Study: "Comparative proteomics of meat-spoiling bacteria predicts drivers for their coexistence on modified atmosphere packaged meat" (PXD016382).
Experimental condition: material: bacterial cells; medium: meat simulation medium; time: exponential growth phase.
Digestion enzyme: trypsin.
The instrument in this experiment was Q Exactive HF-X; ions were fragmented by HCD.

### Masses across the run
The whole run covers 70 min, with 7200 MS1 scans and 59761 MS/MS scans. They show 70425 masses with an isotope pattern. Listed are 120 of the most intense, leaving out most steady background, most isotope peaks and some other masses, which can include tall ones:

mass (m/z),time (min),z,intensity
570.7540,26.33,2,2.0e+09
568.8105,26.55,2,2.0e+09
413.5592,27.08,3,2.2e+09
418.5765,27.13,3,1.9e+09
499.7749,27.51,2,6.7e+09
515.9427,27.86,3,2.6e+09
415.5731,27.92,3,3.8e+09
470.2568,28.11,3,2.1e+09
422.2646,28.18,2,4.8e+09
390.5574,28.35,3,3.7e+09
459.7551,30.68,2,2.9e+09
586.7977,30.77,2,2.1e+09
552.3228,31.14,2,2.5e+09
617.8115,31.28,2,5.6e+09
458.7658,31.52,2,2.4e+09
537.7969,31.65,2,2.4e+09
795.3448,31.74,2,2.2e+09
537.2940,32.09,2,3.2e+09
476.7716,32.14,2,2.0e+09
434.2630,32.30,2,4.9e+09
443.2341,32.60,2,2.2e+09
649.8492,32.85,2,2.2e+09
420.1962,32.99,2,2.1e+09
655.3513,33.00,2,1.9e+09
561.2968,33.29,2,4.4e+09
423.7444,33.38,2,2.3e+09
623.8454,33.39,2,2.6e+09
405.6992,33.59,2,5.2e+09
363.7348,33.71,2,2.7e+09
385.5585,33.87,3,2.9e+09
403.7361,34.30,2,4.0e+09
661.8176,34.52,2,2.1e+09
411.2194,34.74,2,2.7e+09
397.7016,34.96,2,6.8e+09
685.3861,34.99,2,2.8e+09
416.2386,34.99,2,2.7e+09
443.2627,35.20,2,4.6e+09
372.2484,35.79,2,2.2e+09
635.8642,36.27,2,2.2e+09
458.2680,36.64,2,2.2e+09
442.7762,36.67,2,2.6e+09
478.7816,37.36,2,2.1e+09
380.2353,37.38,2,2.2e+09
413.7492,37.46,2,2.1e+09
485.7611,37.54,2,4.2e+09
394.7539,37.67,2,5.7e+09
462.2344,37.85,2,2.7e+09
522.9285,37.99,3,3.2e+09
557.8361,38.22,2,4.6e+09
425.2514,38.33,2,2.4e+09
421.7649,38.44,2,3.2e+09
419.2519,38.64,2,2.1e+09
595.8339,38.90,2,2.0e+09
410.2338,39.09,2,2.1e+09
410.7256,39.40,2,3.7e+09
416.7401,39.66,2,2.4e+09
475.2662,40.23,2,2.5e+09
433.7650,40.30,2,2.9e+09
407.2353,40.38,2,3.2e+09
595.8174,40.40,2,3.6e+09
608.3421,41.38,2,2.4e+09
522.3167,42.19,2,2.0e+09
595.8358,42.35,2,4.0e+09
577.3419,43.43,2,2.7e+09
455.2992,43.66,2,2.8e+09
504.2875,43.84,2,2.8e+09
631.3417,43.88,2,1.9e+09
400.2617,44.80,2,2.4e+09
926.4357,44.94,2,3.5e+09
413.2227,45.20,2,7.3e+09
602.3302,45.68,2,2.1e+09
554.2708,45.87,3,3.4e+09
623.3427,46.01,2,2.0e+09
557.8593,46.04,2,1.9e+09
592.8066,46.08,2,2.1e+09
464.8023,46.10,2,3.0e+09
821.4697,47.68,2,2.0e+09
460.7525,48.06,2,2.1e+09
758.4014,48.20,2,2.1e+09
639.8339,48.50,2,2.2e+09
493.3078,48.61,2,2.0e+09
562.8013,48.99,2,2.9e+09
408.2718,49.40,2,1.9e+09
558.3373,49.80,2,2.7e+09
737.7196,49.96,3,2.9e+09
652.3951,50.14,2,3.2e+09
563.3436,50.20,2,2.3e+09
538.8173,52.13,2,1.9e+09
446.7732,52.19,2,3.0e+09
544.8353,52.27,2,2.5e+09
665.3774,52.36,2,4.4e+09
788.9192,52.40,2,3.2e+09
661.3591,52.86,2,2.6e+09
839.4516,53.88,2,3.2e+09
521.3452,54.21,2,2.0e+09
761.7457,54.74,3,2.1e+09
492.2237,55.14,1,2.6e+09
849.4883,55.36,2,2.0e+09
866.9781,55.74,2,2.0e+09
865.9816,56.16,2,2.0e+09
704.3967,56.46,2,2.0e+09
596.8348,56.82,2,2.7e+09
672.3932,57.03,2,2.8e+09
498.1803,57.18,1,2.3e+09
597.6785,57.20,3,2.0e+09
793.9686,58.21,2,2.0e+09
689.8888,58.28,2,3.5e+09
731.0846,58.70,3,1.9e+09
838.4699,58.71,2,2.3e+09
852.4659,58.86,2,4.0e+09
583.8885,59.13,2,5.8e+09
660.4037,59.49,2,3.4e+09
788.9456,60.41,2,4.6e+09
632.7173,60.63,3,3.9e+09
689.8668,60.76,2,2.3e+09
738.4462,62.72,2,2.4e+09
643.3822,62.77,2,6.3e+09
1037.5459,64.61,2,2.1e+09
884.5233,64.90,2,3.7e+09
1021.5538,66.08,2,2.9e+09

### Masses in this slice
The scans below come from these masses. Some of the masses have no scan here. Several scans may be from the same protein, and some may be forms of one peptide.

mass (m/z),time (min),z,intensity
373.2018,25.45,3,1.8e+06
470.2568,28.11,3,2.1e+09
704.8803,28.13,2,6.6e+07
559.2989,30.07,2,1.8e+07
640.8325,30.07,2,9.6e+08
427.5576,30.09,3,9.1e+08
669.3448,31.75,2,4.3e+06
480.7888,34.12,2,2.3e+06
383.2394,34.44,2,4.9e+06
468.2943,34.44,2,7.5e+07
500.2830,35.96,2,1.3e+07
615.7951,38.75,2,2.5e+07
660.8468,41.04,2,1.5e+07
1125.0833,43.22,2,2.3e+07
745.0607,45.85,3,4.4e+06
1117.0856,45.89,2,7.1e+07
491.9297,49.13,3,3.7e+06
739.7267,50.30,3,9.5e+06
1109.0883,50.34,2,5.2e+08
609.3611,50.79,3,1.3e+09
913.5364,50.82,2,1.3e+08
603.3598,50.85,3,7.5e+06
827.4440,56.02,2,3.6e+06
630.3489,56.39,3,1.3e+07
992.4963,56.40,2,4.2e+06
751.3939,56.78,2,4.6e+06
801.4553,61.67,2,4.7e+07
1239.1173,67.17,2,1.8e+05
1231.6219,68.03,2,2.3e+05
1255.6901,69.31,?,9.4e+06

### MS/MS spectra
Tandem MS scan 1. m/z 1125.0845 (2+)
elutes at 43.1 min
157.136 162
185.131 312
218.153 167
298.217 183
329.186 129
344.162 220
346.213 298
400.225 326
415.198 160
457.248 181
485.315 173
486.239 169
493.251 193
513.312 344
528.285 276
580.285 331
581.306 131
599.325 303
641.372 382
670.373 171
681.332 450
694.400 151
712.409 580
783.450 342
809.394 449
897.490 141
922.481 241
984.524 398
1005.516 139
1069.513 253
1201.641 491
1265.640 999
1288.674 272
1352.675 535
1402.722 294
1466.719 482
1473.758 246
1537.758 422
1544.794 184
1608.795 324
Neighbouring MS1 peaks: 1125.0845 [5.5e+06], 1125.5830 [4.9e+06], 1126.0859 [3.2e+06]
Peak labels: 218.153 y2 +AK, 346.213 y4 +GA, 493.251 y5 +M(ox), 580.285 y6 +S, 681.332 y7 +T, 809.394 y8 +Q, 922.481 y9 +I, 1069.513 y10 +M(ox), 1265.640 y12 +PV, 1352.675 y13 +S, 1466.719 y14 +N, 1537.758 y15 +A, 1608.795 y16 +A, 185.131 b2 +AI, 298.217 b3 +L, 513.312 b6 +SGA, 641.372 b7 +Q, 712.409 b8 +A, 783.450 b9 +A, 897.490 b10 +N, 984.524 b11 +S, 329.186 y4-NH3, 1005.516 y10-CH4SO, 1201.641 y12-CH4SO, 1288.674 y13-CH4SO, 1402.722 y14-CH4SO, 1473.758 y15-CH4SO, 1544.794 y16-CH4SO, 694.400 b8-H2O, 157.136 a2, 485.315 a6, 344.162 internal SGAQ
Possible identities:
1. AILSGAQAANSPVM(ox)IQTSM(ox)GAAK, high, 99%

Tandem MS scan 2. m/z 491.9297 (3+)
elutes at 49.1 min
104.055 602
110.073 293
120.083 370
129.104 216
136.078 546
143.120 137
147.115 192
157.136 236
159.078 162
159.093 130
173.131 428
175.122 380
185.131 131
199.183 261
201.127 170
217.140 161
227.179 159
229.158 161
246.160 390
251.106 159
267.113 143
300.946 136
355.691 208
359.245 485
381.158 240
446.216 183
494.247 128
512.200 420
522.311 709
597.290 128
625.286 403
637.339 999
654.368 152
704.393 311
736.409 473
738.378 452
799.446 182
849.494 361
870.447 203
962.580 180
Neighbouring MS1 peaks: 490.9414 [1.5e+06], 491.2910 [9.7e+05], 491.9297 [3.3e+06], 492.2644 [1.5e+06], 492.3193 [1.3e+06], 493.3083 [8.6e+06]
Peak labels: 175.122 y1 +R, 246.160 y2 +A, 359.245 y3 +I, 522.311 y4 +Y, 637.339 y5 +D, 736.409 y6 +V, 849.494 y7 +L, 962.580 y8 +I, 512.200 b4, 625.286 b5 +I, 738.378 b6 +L, 597.290 a5, 157.136 internal IA-CO, 185.131 internal IA, 199.183 internal IL-CO, 227.179 internal IL, 267.113 internal EH, 381.158 internal NEH, 104.055 immonium M, 110.073 immonium H, 136.078 immonium Y
Possible identities:
1. MNEHILVDYIAR, high, 99%

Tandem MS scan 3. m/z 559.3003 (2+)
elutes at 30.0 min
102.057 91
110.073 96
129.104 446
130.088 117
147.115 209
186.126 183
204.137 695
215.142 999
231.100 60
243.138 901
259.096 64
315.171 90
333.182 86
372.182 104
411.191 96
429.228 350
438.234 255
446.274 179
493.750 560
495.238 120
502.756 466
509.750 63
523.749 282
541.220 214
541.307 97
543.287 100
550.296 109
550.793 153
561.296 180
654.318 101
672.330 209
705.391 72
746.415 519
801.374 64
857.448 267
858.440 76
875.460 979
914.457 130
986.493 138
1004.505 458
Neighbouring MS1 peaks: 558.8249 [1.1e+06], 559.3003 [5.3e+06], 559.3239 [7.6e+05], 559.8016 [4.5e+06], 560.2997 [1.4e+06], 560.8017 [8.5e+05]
Peak labels: 147.115 y1 +K, 204.137 y2 +G, 333.182 y3 +E, 561.296 y5 +DL, 746.415 y7 +GK, 875.460 y8 +E, 438.234 y8 2+, 1004.505 y9 +E, 502.756 y9 2+, 243.138 b2 +IE, 372.182 b3 +E, 672.330 b6 +GKD, 914.457 b8 +LE, 129.104 y1-H2O, 130.088 y1-NH3, 186.126 y2-H2O, 315.171 y3-H2O, 543.287 y5-H2O, 857.448 y8-H2O, 858.440 y8-NH3, 429.228 y8-H2O 2+, 986.493 y9-H2O, 493.750 y9-H2O 2+, 411.191 b4-H2O, 654.318 b6-H2O, 215.142 a2, 550.296 p-H2O 2+, 231.100 internal EE-CO, 259.096 internal EE, 102.057 immonium E
Possible identities:
1. IEEGKDLEGK, high, 99%

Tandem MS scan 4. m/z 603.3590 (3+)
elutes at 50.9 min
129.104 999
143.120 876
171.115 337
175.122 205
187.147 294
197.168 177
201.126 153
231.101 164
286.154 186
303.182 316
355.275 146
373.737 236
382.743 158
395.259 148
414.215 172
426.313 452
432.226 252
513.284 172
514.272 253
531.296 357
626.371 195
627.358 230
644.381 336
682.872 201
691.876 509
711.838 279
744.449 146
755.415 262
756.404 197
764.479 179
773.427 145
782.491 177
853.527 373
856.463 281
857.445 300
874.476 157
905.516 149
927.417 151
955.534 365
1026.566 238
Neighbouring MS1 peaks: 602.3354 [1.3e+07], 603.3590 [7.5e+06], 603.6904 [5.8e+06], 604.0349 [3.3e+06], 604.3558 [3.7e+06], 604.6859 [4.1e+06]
Peak labels: none
Possible identities: no peptide assigned

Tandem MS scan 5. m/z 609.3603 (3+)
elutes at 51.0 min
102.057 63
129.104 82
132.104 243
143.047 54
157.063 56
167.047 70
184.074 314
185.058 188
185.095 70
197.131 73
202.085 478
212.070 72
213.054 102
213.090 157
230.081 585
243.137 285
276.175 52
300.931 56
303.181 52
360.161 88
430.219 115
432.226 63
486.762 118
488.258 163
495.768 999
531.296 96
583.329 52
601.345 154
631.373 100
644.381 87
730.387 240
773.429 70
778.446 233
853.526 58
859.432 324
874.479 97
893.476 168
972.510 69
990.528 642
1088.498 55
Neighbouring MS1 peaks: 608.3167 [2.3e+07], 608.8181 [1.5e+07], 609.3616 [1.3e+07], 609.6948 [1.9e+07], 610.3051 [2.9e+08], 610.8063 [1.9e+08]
Peak labels: 303.181 y2 +QR, 432.226 y3 +E, 531.296 y4 +V, 644.381 y5 +L, 773.429 y6 +E, 874.479 y7 +T, 853.526 b9, 583.329 b12-NH3 2+, 102.057 immonium E
Possible identities:
1. KLLAPGTTAVTELVEQR, fairly high, 90%
Another precursor seems to contribute: NDPDFKLEEI (2+), giving 132.104 y1, 230.081 b2, 631.373 y5, 778.446 y6, 893.476 y7, 990.528 y8, 1088.498 b9

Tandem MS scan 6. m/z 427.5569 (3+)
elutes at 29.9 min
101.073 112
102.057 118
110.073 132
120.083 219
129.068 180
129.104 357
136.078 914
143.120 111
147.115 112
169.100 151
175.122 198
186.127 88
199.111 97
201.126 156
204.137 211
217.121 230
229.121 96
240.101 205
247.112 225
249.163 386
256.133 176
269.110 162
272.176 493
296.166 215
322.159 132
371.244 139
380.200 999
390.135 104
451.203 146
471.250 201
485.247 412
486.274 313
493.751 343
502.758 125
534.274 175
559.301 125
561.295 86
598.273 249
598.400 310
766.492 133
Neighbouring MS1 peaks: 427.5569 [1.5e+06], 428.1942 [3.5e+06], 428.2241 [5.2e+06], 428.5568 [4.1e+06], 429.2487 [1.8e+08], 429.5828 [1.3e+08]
Against scan 3, the neutral mass is about 163.06 Da heavier. The two peak together, so the shorter may have broken off the longer in the ion source. The peaks in common include scan 3's y1, y2, y5 and y9 2+.
Peak labels: 147.115 y1 +K, 204.137 y2 +G, 561.295 y5 +DLE, 502.758 y9 2+, 559.301 y10 2+ +I, 129.104 y1-H2O, 186.127 y2-H2O, 493.751 y9-H2O 2+, 249.163 a2, 102.057 immonium E, 136.078 immonium Y
Possible identities:
1. YIEEGKDLEGK, high, 99%

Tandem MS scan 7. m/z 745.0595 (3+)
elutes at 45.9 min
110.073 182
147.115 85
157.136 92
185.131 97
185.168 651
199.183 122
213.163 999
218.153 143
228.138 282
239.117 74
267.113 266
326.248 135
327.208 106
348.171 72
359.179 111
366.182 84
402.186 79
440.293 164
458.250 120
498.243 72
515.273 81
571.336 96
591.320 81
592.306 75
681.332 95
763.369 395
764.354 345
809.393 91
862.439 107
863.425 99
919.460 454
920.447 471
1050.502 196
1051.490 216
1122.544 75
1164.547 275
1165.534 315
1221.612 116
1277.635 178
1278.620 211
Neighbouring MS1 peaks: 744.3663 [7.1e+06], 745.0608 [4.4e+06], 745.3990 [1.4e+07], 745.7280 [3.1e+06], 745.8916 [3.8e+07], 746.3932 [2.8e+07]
Relative to scan 1, the neutral mass is about 16.00 Da lighter. The peaks in common include that scan's b2, y2, y7 and y8.
Peak labels: 147.115 y1 +K, 218.153 y2 +A, 681.332 y7, 809.393 y8 +Q, 185.131 b2 +AI, 157.136 a2
Possible identities:
1. AILSGAQAANSPVMIQTSM(ox)GAAK, low, 60%
Another precursor seems to contribute: IVINMGVGDATSNAK (2+), giving 213.163 b2, 326.248 b3, 440.293 b4, 571.336 b5, 591.320 y6, 763.369 y8, 862.439 y9, 919.460 y10, 1050.502 y11, 1164.547 y12, 1277.635 y13

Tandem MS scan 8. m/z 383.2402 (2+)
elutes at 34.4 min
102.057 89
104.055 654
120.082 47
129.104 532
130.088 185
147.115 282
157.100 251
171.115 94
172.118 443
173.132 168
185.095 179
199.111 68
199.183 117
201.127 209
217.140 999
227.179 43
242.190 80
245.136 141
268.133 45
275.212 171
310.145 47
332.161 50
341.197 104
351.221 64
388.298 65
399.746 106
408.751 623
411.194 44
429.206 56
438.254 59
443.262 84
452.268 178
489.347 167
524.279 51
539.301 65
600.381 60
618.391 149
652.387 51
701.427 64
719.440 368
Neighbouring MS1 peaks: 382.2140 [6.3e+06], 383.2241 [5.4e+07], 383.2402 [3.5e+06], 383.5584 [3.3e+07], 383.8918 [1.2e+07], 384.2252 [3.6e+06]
Peak labels: 147.115 y1 +K, 341.197 y3 +HG, 438.254 y4 +P, 539.301 y5 +T, 652.387 y6 +L, 227.179 b2 +IL, 129.104 y1-H2O, 130.088 y1-NH3, 199.183 a2
Possible identities:
1. ILTPHGK, fairly high, 85%

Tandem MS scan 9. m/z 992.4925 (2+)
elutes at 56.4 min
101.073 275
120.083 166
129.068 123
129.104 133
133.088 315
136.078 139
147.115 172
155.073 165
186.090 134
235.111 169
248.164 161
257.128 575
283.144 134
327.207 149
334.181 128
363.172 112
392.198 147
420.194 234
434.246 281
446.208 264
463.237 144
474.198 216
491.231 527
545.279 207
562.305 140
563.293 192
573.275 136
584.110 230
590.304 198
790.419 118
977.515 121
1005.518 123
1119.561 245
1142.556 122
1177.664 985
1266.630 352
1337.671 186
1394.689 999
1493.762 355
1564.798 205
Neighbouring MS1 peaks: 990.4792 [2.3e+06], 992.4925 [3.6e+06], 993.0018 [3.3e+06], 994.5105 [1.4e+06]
Peak labels: 147.115 y1 +K, 248.164 y2 +T, 434.246 y3 +W, 563.293 y4 +E, 790.419 y6 +NL, 1005.518 y8 +TN, 1119.561 y9 +N, 1266.630 y10 +F, 1337.671 y11 +A, 1394.689 y12 +G, 1493.762 y13 +V, 1564.798 y14 +A, 129.068 b2 +AG, 257.128 b3 +Q, 420.194 b4 +Y, 491.231 b5 +A, 590.304 b6 +V, 129.104 y1-H2O, 545.279 y4-H2O, 573.275 b6-NH3, 101.073 a2, 392.198 a4, 463.237 a5, 562.305 a6, 186.090 internal GQ, 235.111 internal YA, 334.181 internal YAV, 363.172 internal QYA, 120.083 immonium F, 136.078 immonium Y
Possible identities:
1. AGQYAVGAFNTNNLEWTK, high, 99%

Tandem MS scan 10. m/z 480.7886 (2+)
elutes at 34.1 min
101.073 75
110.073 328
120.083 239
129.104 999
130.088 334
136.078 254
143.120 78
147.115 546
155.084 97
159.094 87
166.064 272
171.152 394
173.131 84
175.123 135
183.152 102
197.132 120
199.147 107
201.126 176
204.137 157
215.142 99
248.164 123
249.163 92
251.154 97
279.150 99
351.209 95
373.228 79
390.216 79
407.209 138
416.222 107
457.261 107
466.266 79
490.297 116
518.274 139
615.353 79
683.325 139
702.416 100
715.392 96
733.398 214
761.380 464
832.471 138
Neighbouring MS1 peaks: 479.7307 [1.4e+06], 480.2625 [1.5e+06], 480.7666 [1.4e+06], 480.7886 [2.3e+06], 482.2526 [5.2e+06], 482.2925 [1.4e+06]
Peak labels: 147.115 y1 +K, 733.398 y6, 832.471 y7 +V, 715.392 b6, 130.088 y1-NH3, 457.261 y4-NH3
Possible identities:
1. KVC(cam)VDLVK, high, 98%

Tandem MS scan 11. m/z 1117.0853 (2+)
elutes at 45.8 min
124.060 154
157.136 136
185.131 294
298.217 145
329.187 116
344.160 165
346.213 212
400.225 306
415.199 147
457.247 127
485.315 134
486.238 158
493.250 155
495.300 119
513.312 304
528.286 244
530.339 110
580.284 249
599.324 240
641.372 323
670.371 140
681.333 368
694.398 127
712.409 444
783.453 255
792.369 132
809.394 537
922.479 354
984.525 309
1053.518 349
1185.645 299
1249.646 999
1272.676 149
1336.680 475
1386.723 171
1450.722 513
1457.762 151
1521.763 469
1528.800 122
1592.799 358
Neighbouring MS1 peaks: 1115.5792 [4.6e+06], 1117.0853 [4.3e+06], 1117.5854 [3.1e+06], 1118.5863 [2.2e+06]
Against scan 1, this peptide measures about 16.00 Da lighter. The peaks in common include that scan's b9, b11, y4, y5, y6, y7, y8 and y9. Moved by the same mass: that scan's y10 to 1053.518, y12 to 1249.646, y13 to 1336.680, y14 to 1450.722, y15 to 1521.763.
Peak labels: 346.213 y4, 493.250 y5 +M(ox), 580.284 y6 +S, 681.333 y7 +T, 809.394 y8 +Q, 922.479 y9 +I, 1053.518 y10 +M, 1249.646 y12 +PV, 1336.680 y13 +S, 1450.722 y14 +N, 1521.763 y15 +A, 1592.799 y16 +A, 185.131 b2 +AI, 298.217 b3 +L, 513.312 b6 +SGA, 641.372 b7 +Q, 712.409 b8 +A, 783.453 b9 +A, 984.525 b11 +NS, 329.187 y4-NH3, 792.369 y8-NH3, 1185.645 y12-CH4SO, 1272.676 y13-CH4SO, 1386.723 y14-CH4SO, 1457.762 y15-CH4SO, 1528.800 y16-CH4SO, 495.300 b6-H2O, 694.398 b8-H2O, 157.136 a2, 485.315 a6, 344.160 internal SGAQ, 670.371 internal PVMIQT
Possible identities:
1. AILSGAQAANSPVMIQTSM(ox)GAAK, high, 99%

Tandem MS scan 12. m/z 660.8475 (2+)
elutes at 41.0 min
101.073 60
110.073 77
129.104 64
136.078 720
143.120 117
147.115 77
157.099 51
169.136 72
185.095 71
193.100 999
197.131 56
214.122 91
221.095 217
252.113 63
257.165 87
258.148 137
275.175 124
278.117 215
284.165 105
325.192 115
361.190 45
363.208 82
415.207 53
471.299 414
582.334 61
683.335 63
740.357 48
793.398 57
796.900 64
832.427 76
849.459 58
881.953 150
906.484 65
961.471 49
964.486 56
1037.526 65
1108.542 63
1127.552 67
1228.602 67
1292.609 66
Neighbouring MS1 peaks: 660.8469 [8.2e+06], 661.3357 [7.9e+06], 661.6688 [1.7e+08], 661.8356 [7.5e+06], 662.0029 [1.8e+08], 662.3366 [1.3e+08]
Peak labels: 147.115 y1 +K, 793.398 y8, 906.484 y9 +I, 1037.526 y10 +M, 185.095 b2 +SP, 284.165 b3 +V, 415.207 b4 +M, 129.104 y1-H2O, 157.099 a2, 101.073 immonium Q
Possible identities:
1. SPVMIQTSMGAAK, fairly high, 85%

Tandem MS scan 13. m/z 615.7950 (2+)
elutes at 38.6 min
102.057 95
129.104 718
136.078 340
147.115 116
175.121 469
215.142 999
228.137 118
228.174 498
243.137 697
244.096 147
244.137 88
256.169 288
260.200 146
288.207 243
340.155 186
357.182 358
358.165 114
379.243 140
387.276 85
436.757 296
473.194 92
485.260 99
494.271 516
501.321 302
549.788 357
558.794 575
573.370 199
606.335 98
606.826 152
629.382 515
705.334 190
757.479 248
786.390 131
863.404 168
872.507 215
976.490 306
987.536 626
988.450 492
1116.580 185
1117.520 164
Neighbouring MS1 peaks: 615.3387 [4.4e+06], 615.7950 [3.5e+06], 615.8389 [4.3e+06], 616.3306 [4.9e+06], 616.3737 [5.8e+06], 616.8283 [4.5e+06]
Peak labels: 175.121 y1 +R, 485.260 y3 +FY, 786.390 y6 +TAE, 988.450 y8 +SD, 243.137 b2 +IE, 215.142 a2, 102.057 immonium E, 136.078 immonium Y
Possible identities:
1. IESDTAEFYR, fairly high, 90%

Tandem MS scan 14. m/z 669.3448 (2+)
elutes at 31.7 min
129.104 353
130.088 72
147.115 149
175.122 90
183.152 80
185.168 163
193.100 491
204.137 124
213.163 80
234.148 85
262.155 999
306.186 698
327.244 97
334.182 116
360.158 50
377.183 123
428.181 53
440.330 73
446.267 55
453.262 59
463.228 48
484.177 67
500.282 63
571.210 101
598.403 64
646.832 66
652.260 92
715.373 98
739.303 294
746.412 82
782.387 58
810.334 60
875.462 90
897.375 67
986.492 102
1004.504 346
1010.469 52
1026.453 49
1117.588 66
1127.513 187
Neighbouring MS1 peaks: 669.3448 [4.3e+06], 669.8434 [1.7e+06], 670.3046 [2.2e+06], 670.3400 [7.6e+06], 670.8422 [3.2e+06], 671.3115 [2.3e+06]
Compared with scan 3, the neutral mass is about 220.09 Da heavier. The peaks in common include that scan's y1, y2, y7, y8 and y9. Shifted by that mass: scan 3's b2 to 463.228 (b3 here).
Peak labels: 147.115 y1 +K, 204.137 y2 +G, 446.267 y4 +LE, 746.412 y7 +GKD, 875.462 y8 +E, 1004.504 y9 +E, 1117.588 y10 +I, 334.182 b2 +(cam)-YI, 463.228 b3 +E, 129.104 y1-H2O, 130.088 y1-NH3, 986.492 y9-H2O, 193.100 a1, 306.186 a2
Possible identities:
1. (cam)-YIEEGKDLEGK, fairly high, 85%

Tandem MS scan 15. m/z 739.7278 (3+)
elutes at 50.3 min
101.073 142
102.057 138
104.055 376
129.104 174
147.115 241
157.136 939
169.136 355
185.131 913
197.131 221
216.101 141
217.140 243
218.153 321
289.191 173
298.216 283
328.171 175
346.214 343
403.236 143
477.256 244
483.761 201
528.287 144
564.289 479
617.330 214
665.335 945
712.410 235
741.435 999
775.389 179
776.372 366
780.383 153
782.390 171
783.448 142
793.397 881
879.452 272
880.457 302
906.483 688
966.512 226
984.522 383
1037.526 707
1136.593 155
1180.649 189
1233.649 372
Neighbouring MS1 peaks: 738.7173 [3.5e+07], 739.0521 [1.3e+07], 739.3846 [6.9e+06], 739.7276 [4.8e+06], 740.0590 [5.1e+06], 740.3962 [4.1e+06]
Against scan 11, this peptide measures about 15.99 Da lighter. The peaks in common include scan 11's b2, b3, b8, b9, b11 and y4. Moved by the same mass: that scan's y5 to 477.256, y6 to 564.289, y7 to 665.335, y8 to 793.397, y9 to 906.483.
Peak labels: 147.115 y1 +K, 218.153 y2 +A, 289.191 y3 +A, 346.214 y4 +G, 477.256 y5 +M, 564.289 y6 +S, 665.335 y7 +T, 793.397 y8 +Q, 906.483 y9 +I, 1037.526 y10 +M, 1136.593 y11 +V, 1233.649 y12 +P, 617.330 y12 2+, 185.131 b2 +AI, 298.216 b3 +L, 712.410 b8, 783.448 b9 +A, 984.522 b11 +NS, 1180.649 b13 +PV, 129.104 y1-H2O, 775.389 y8-H2O, 776.372 y8-NH3, 879.452 y18-H2O 2+, 880.457 b10-NH3, 966.512 b11-H2O, 157.136 a2, 169.136 internal PV-CO, 197.131 internal PV, 216.101 internal SGA, 328.171 internal PVM, 101.073 immonium Q, 104.055 immonium M
Possible identities:
1. AILSGAQAANSPVMIQTSMGAAK, high, 99%

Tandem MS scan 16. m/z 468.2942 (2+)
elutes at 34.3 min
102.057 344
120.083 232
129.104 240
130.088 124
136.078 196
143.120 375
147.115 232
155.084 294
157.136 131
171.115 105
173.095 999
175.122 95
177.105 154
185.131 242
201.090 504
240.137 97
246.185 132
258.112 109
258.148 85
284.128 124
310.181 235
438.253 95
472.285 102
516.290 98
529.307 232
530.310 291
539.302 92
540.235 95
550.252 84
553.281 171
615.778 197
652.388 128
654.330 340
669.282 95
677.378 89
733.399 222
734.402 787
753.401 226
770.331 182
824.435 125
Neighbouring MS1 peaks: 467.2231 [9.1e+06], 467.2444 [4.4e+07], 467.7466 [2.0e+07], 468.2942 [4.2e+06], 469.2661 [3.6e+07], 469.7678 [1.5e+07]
Compared with scan 8, this peptide measures about 170.11 Da heavier. The two peak together, so the shorter may have broken off the longer in the ion source. Recurring here: scan 8's y1, y4, y5 and y6.
Peak labels: 147.115 y1 +K, 438.253 y4 +PHG, 539.302 y5 +T, 652.388 y6 +L, 171.115 b2 +GL, 129.104 y1-H2O, 130.088 y1-NH3, 143.120 a2
Possible identities:
1. GLILTPHGK, fairly high, 90%
Another precursor seems to contribute: IAVTGYTGR (2+), giving 175.122 y1, 185.131 b2, 553.281 y5, 654.330 y6, 753.401 y7, 824.435 y8

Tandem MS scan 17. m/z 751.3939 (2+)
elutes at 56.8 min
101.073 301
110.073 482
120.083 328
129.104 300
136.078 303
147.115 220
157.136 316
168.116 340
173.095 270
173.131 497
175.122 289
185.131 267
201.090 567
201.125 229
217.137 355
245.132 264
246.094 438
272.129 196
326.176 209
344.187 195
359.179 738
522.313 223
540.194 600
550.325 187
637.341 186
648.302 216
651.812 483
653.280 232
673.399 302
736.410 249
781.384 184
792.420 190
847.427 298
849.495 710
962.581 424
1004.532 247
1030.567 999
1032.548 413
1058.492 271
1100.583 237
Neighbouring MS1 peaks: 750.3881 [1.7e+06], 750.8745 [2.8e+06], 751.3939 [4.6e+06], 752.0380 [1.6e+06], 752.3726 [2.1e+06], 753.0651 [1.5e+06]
Peak labels: 175.122 y1 +R, 522.313 y4 +YIA, 637.341 y5 +D, 736.410 y6 +V, 849.495 y7 +L, 962.581 y8 +I, 550.325 y9 2+ +H, 540.194 b4, 653.280 b5 +I, 847.427 b7-H2O, 246.094 a2, 110.073 immonium H, 136.078 immonium Y
Possible identities:
1. (fo)-MNEHILVDYIAR, very low, 25%

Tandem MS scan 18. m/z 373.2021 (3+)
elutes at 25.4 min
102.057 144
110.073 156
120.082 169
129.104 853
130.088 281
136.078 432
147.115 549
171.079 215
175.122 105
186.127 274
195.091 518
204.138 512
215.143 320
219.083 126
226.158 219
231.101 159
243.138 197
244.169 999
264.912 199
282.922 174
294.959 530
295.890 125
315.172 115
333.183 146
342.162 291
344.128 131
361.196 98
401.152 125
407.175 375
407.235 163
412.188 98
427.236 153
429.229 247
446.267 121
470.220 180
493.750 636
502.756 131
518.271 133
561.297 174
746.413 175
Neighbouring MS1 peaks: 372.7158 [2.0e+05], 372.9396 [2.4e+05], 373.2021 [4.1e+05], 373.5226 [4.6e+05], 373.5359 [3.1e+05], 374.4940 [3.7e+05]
Same neutral mass as scan 3, at another charge, but 5 min earlier. Shared peaks include that scan's b2, y1, y2, y3, y5, y7 and y9 2+.
Peak labels: 147.115 y1 +K, 204.138 y2 +G, 333.183 y3 +E, 446.267 y4 +L, 561.297 y5 +D, 746.413 y7 +GK, 502.756 y9 2+ +EE, 243.138 b2 +IE, 129.104 y1-H2O, 130.088 y1-NH3, 186.127 y2-H2O, 315.172 y3-H2O, 429.229 y8-H2O 2+, 493.750 y9-H2O 2+, 215.143 a2, 102.057 immonium E
Possible identities:
1. IEEGKDLEGK, high, 99%

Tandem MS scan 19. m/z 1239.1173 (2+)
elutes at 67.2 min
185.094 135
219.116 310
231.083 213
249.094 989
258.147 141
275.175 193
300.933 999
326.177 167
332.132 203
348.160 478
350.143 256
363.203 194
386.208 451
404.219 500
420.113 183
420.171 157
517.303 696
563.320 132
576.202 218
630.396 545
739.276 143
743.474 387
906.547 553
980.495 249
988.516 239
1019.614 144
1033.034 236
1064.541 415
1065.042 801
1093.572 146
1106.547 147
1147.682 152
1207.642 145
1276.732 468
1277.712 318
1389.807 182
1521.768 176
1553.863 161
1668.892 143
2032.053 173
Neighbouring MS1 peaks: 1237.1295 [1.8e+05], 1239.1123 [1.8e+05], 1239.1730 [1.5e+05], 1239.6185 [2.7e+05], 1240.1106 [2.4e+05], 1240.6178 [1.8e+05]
Peak labels: 275.175 y2 +QK, 404.219 y3 +E, 517.303 y4 +I, 630.396 y5 +L, 743.474 y6 +L, 906.547 y7 +Y, 1019.614 y8 +I, 1147.682 y9 +Q, 1276.732 y10 +E, 1389.807 y11 +I, 1064.541 y17 2+, 249.094 b2 +M(ox)T, 350.143 b3 +T, 258.147 y2-NH3, 386.208 y3-H2O, 1106.547 y18-NH3 2+, 185.094 b2-CH4SO, 231.083 b2-H2O, 332.132 b3-H2O, 576.202 internal PSM(ox)ED, 1065.042 y17 2+ M+1
Possible identities:
1. M(ox)TTPSM(ox)EDYIEQIYLLIEQK, high, 99%
Another precursor seems to contribute: AFEVPVEAINEALLGC(cam)TVSISTR (2+), giving 219.116 b2, 348.160 b3, 363.203 y3, 563.320 y5, 980.495 y9

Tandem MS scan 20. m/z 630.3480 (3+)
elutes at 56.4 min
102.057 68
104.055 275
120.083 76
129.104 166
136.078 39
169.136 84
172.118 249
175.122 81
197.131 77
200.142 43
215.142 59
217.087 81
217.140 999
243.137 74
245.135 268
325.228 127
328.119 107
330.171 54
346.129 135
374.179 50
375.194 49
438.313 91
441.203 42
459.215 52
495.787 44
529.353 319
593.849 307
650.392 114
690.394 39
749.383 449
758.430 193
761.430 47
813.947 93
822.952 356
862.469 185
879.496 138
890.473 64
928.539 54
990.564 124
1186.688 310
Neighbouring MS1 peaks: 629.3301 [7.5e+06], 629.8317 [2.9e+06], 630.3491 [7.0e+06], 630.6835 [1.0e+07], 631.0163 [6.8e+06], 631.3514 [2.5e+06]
Peak labels: 175.122 y1 +R, 749.383 y5, 375.194 y5 2+, 862.469 y6 +L, 990.564 y7 +K, 495.787 y7 2+, 1186.688 y9 +PV, 593.849 y9 2+, 650.392 y10 2+ +L, 758.430 y12 2+ +SE, 822.952 y13 2+ +E, 879.496 y14 2+ +L, 245.135 b2 +ML, 374.179 b3 +E, 813.947 y13-H2O 2+, 217.140 a2, 169.136 internal PV-CO, 197.131 internal PV, 215.142 internal LE-CO, 243.137 internal LE, 325.228 internal PVK, 328.119 internal ESE-H2O, 330.171 internal LES, 346.129 internal ESE, 438.313 internal LPVK, 459.215 internal LESE, 102.057 immonium E, 104.055 immonium M, 136.078 immonium Y
Possible identities:
1. MLESELPVKLPQWYR, high, 99%

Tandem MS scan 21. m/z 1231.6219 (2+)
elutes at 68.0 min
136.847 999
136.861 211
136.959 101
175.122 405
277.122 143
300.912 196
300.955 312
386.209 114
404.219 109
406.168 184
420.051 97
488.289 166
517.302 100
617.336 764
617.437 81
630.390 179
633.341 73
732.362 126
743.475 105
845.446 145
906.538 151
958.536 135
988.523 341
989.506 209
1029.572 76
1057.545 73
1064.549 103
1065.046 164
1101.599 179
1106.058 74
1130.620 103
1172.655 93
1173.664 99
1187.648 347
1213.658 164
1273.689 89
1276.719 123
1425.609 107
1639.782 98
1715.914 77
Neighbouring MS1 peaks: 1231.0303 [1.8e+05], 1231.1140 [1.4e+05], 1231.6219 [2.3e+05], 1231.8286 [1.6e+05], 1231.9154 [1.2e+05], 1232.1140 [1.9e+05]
Peak labels: 404.219 y3 +EQK, 517.302 y4 +I, 630.390 y5 +L, 743.475 y6 +L, 906.538 y7 +Y, 1276.719 y10 +EQI, 1064.549 y17 2+, 386.209 y3-H2O, 1106.058 y18-H2O 2+, 1065.046 y17 2+ M+1
Possible identities:
1. MTTPSM(ox)EDYIEQIYLLIEQK as its M+1 isotope, fairly high, 85%

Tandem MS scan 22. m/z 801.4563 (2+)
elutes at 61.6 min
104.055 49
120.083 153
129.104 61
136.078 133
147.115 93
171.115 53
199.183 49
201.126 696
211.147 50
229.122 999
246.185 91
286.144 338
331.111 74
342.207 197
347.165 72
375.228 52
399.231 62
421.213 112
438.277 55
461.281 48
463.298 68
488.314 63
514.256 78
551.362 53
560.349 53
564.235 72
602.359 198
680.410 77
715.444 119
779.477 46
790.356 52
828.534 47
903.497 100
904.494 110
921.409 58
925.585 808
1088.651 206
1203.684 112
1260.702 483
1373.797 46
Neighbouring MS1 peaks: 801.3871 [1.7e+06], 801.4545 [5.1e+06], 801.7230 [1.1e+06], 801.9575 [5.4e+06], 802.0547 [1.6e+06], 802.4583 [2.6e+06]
Peak labels: 147.115 y1 +K, 246.185 y2 +V, 375.228 y3 +E, 488.314 y4 +L, 602.359 y5 +N, 715.444 y6 +I, 828.534 y7 +I, 925.585 y8 +P, 463.298 y8 2+, 1088.651 y9 +Y, 1203.684 y10 +D, 1260.702 y11 +G, 1373.797 y12 +I, 229.122 b2 +DL, 342.207 b3 +I, 399.231 b4 +G, 514.256 b5 +D, 129.104 y1-H2O, 201.126 a2, 171.115 internal IG, 211.147 internal PI, 286.144 internal IGD, 438.277 internal PIIN, 551.362 internal PIINL, 680.410 internal PIINLE, 136.078 immonium Y
Possible identities:
1. DLIGDYPIINLEVK, high, 99%

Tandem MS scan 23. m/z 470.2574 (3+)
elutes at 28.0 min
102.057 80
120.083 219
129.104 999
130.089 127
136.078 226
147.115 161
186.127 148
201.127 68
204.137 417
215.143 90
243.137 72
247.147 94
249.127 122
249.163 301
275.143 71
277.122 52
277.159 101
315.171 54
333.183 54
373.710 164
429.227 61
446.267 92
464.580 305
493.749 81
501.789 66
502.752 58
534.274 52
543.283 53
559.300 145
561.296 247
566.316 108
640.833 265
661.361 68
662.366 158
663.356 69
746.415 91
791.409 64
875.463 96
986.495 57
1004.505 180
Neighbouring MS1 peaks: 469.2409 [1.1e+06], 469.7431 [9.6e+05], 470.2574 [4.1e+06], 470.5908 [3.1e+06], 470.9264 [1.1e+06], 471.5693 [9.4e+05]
Compared with scan 14, the neutral mass is about 71.08 Da heavier. Recurring here: scan 14's y1, y2, y4, y7, y8 and y9.
Peak labels: 147.115 y1 +K, 204.137 y2 +G, 333.183 y3 +E, 446.267 y4 +L, 561.296 y5 +D, 746.415 y7 +GK, 373.710 y7 2+, 875.463 y8 +E, 1004.505 y9 +E, 502.752 y9 2+, 559.300 y10 2+ +I, 640.833 y11 2+ +Y, 129.104 y1-H2O, 130.089 y1-NH3, 186.127 y2-H2O, 315.171 y3-H2O, 543.283 y5-H2O, 429.227 y8-H2O 2+, 986.495 y9-H2O, 493.749 y9-H2O 2+, 275.143 b2-NH3, 464.580 p-NH3 3+, 215.143 internal IE-CO, 243.137 internal IE, 249.163 internal YI-CO, 277.159 internal YI, 102.057 immonium E, 136.078 immonium Y
Possible identities:
1. KYIEEGKDLEGK, high, 99%

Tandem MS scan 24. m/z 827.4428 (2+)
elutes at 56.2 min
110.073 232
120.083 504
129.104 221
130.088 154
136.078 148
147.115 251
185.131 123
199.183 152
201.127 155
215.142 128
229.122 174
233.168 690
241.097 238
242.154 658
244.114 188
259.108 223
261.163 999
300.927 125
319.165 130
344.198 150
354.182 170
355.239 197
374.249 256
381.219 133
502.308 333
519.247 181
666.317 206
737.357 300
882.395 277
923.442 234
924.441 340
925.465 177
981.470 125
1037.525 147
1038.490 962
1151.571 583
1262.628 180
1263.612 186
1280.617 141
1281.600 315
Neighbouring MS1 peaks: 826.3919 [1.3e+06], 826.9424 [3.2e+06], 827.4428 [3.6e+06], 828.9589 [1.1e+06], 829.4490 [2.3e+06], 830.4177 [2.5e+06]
Peak labels: 147.115 y1 +K, 381.219 y3 +AY, 882.395 y7, 981.470 y8 +V, 1038.490 y9 +G, 1151.571 y10 +I, 261.163 b2 +FL, 374.249 b3 +L, 502.308 b4 +Q, 129.104 y1-H2O, 130.088 y1-NH3, 233.168 a2, 242.154 internal LQ, 355.239 internal LLQ, 120.083 immonium F, 136.078 immonium Y
Possible identities:
1. FLLQIGVDEEQAYK as its M+1 isotope, high, 99%

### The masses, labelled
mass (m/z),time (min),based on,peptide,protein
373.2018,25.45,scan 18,IEEGKDLEGK,fba
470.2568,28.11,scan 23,KYIEEGKDLEGK,fba
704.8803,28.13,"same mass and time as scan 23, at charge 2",KYIEEGKDLEGK,fba
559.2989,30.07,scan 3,IEEGKDLEGK,fba
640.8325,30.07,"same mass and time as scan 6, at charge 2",YIEEGKDLEGK,fba
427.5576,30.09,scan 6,YIEEGKDLEGK,fba
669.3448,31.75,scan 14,(cam)-YIEEGKDLEGK,fba
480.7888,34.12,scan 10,KVC(cam)VDLVK,fba
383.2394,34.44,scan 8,ILTPHGK,mntR
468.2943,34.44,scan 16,GLILTPHGK,mntR
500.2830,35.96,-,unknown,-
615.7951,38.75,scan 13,IESDTAEFYR,"Putative transcriptional regulator, Fnr family (A0A2X0QEI4)"
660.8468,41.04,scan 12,SPVMIQTSMGAAK,fba
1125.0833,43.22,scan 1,AILSGAQAANSPVM(ox)IQTSM(ox)GAAK,fba
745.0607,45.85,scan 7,AILSGAQAANSPVMIQTSM(ox)GAAK (uncertain),"fba, if the peptide is right"
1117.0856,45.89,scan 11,AILSGAQAANSPVMIQTSM(ox)GAAK,fba
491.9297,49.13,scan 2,MNEHILVDYIAR,"Putative transcriptional regulator, Fnr family (A0A2X0QEI4)"
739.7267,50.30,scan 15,AILSGAQAANSPVMIQTSMGAAK,fba
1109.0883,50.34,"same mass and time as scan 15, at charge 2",AILSGAQAANSPVMIQTSMGAAK,fba
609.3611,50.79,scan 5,KLLAPGTTAVTELVEQR,fba
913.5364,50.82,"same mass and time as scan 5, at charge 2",KLLAPGTTAVTELVEQR,fba
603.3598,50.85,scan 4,unknown,-
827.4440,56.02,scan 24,FLLQIGVDEEQAYK as its M+1 isotope,mntR
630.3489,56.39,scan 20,MLESELPVKLPQWYR,Knr4/Smi1-like domain-containing protein (A0A1D2L6H6)
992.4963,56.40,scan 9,AGQYAVGAFNTNNLEWTK,fba
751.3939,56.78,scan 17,(fo)-MNEHILVDYIAR (only a guess),"Putative transcriptional regulator, Fnr family (A0A2X0QEI4), if the peptide is right"
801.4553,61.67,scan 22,DLIGDYPIINLEVK,Knr4/Smi1-like domain-containing protein (A0A1D2L6H6)
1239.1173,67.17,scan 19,M(ox)TTPSM(ox)EDYIEQIYLLIEQK,mntR
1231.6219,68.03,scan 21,MTTPSM(ox)EDYIEQIYLLIEQK as its M+1 isotope,mntR
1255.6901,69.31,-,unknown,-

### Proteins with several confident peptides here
- Scans 1, 3, 5, 6, 9, 10, 11, 12, 14, 15, 18 and 23: 8 peptides of Fructose-1,6-bisphosphate aldolase, class II (fba, A0A1D2LKQ5). These scans cover residues 15-55, 61-68, 245-256 and 262-278 of its 288 residues. Scan 7 may belong here too.
- Scans 2 and 13: 2 peptides of Putative transcriptional regulator, Fnr family (BTBSAS_40016, A0A2X0QEI4). These scans cover residues 2-13 and 87-96 of its 219 residues. Scan 17 may belong here too.
- Scans 8, 16, 19, 21 and 24: 4 peptides of Manganese transport regulator (mntR, A0A1D2LA14). These scans cover residues 1-20, 59-67 and 83-96 of its 136 residues.
- Scans 20 and 22: 2 peptides of Knr4/Smi1-like domain-containing protein (BTBSAS_20218, A0A1D2L6H6). These scans cover residues 35-63 of its 168 residues.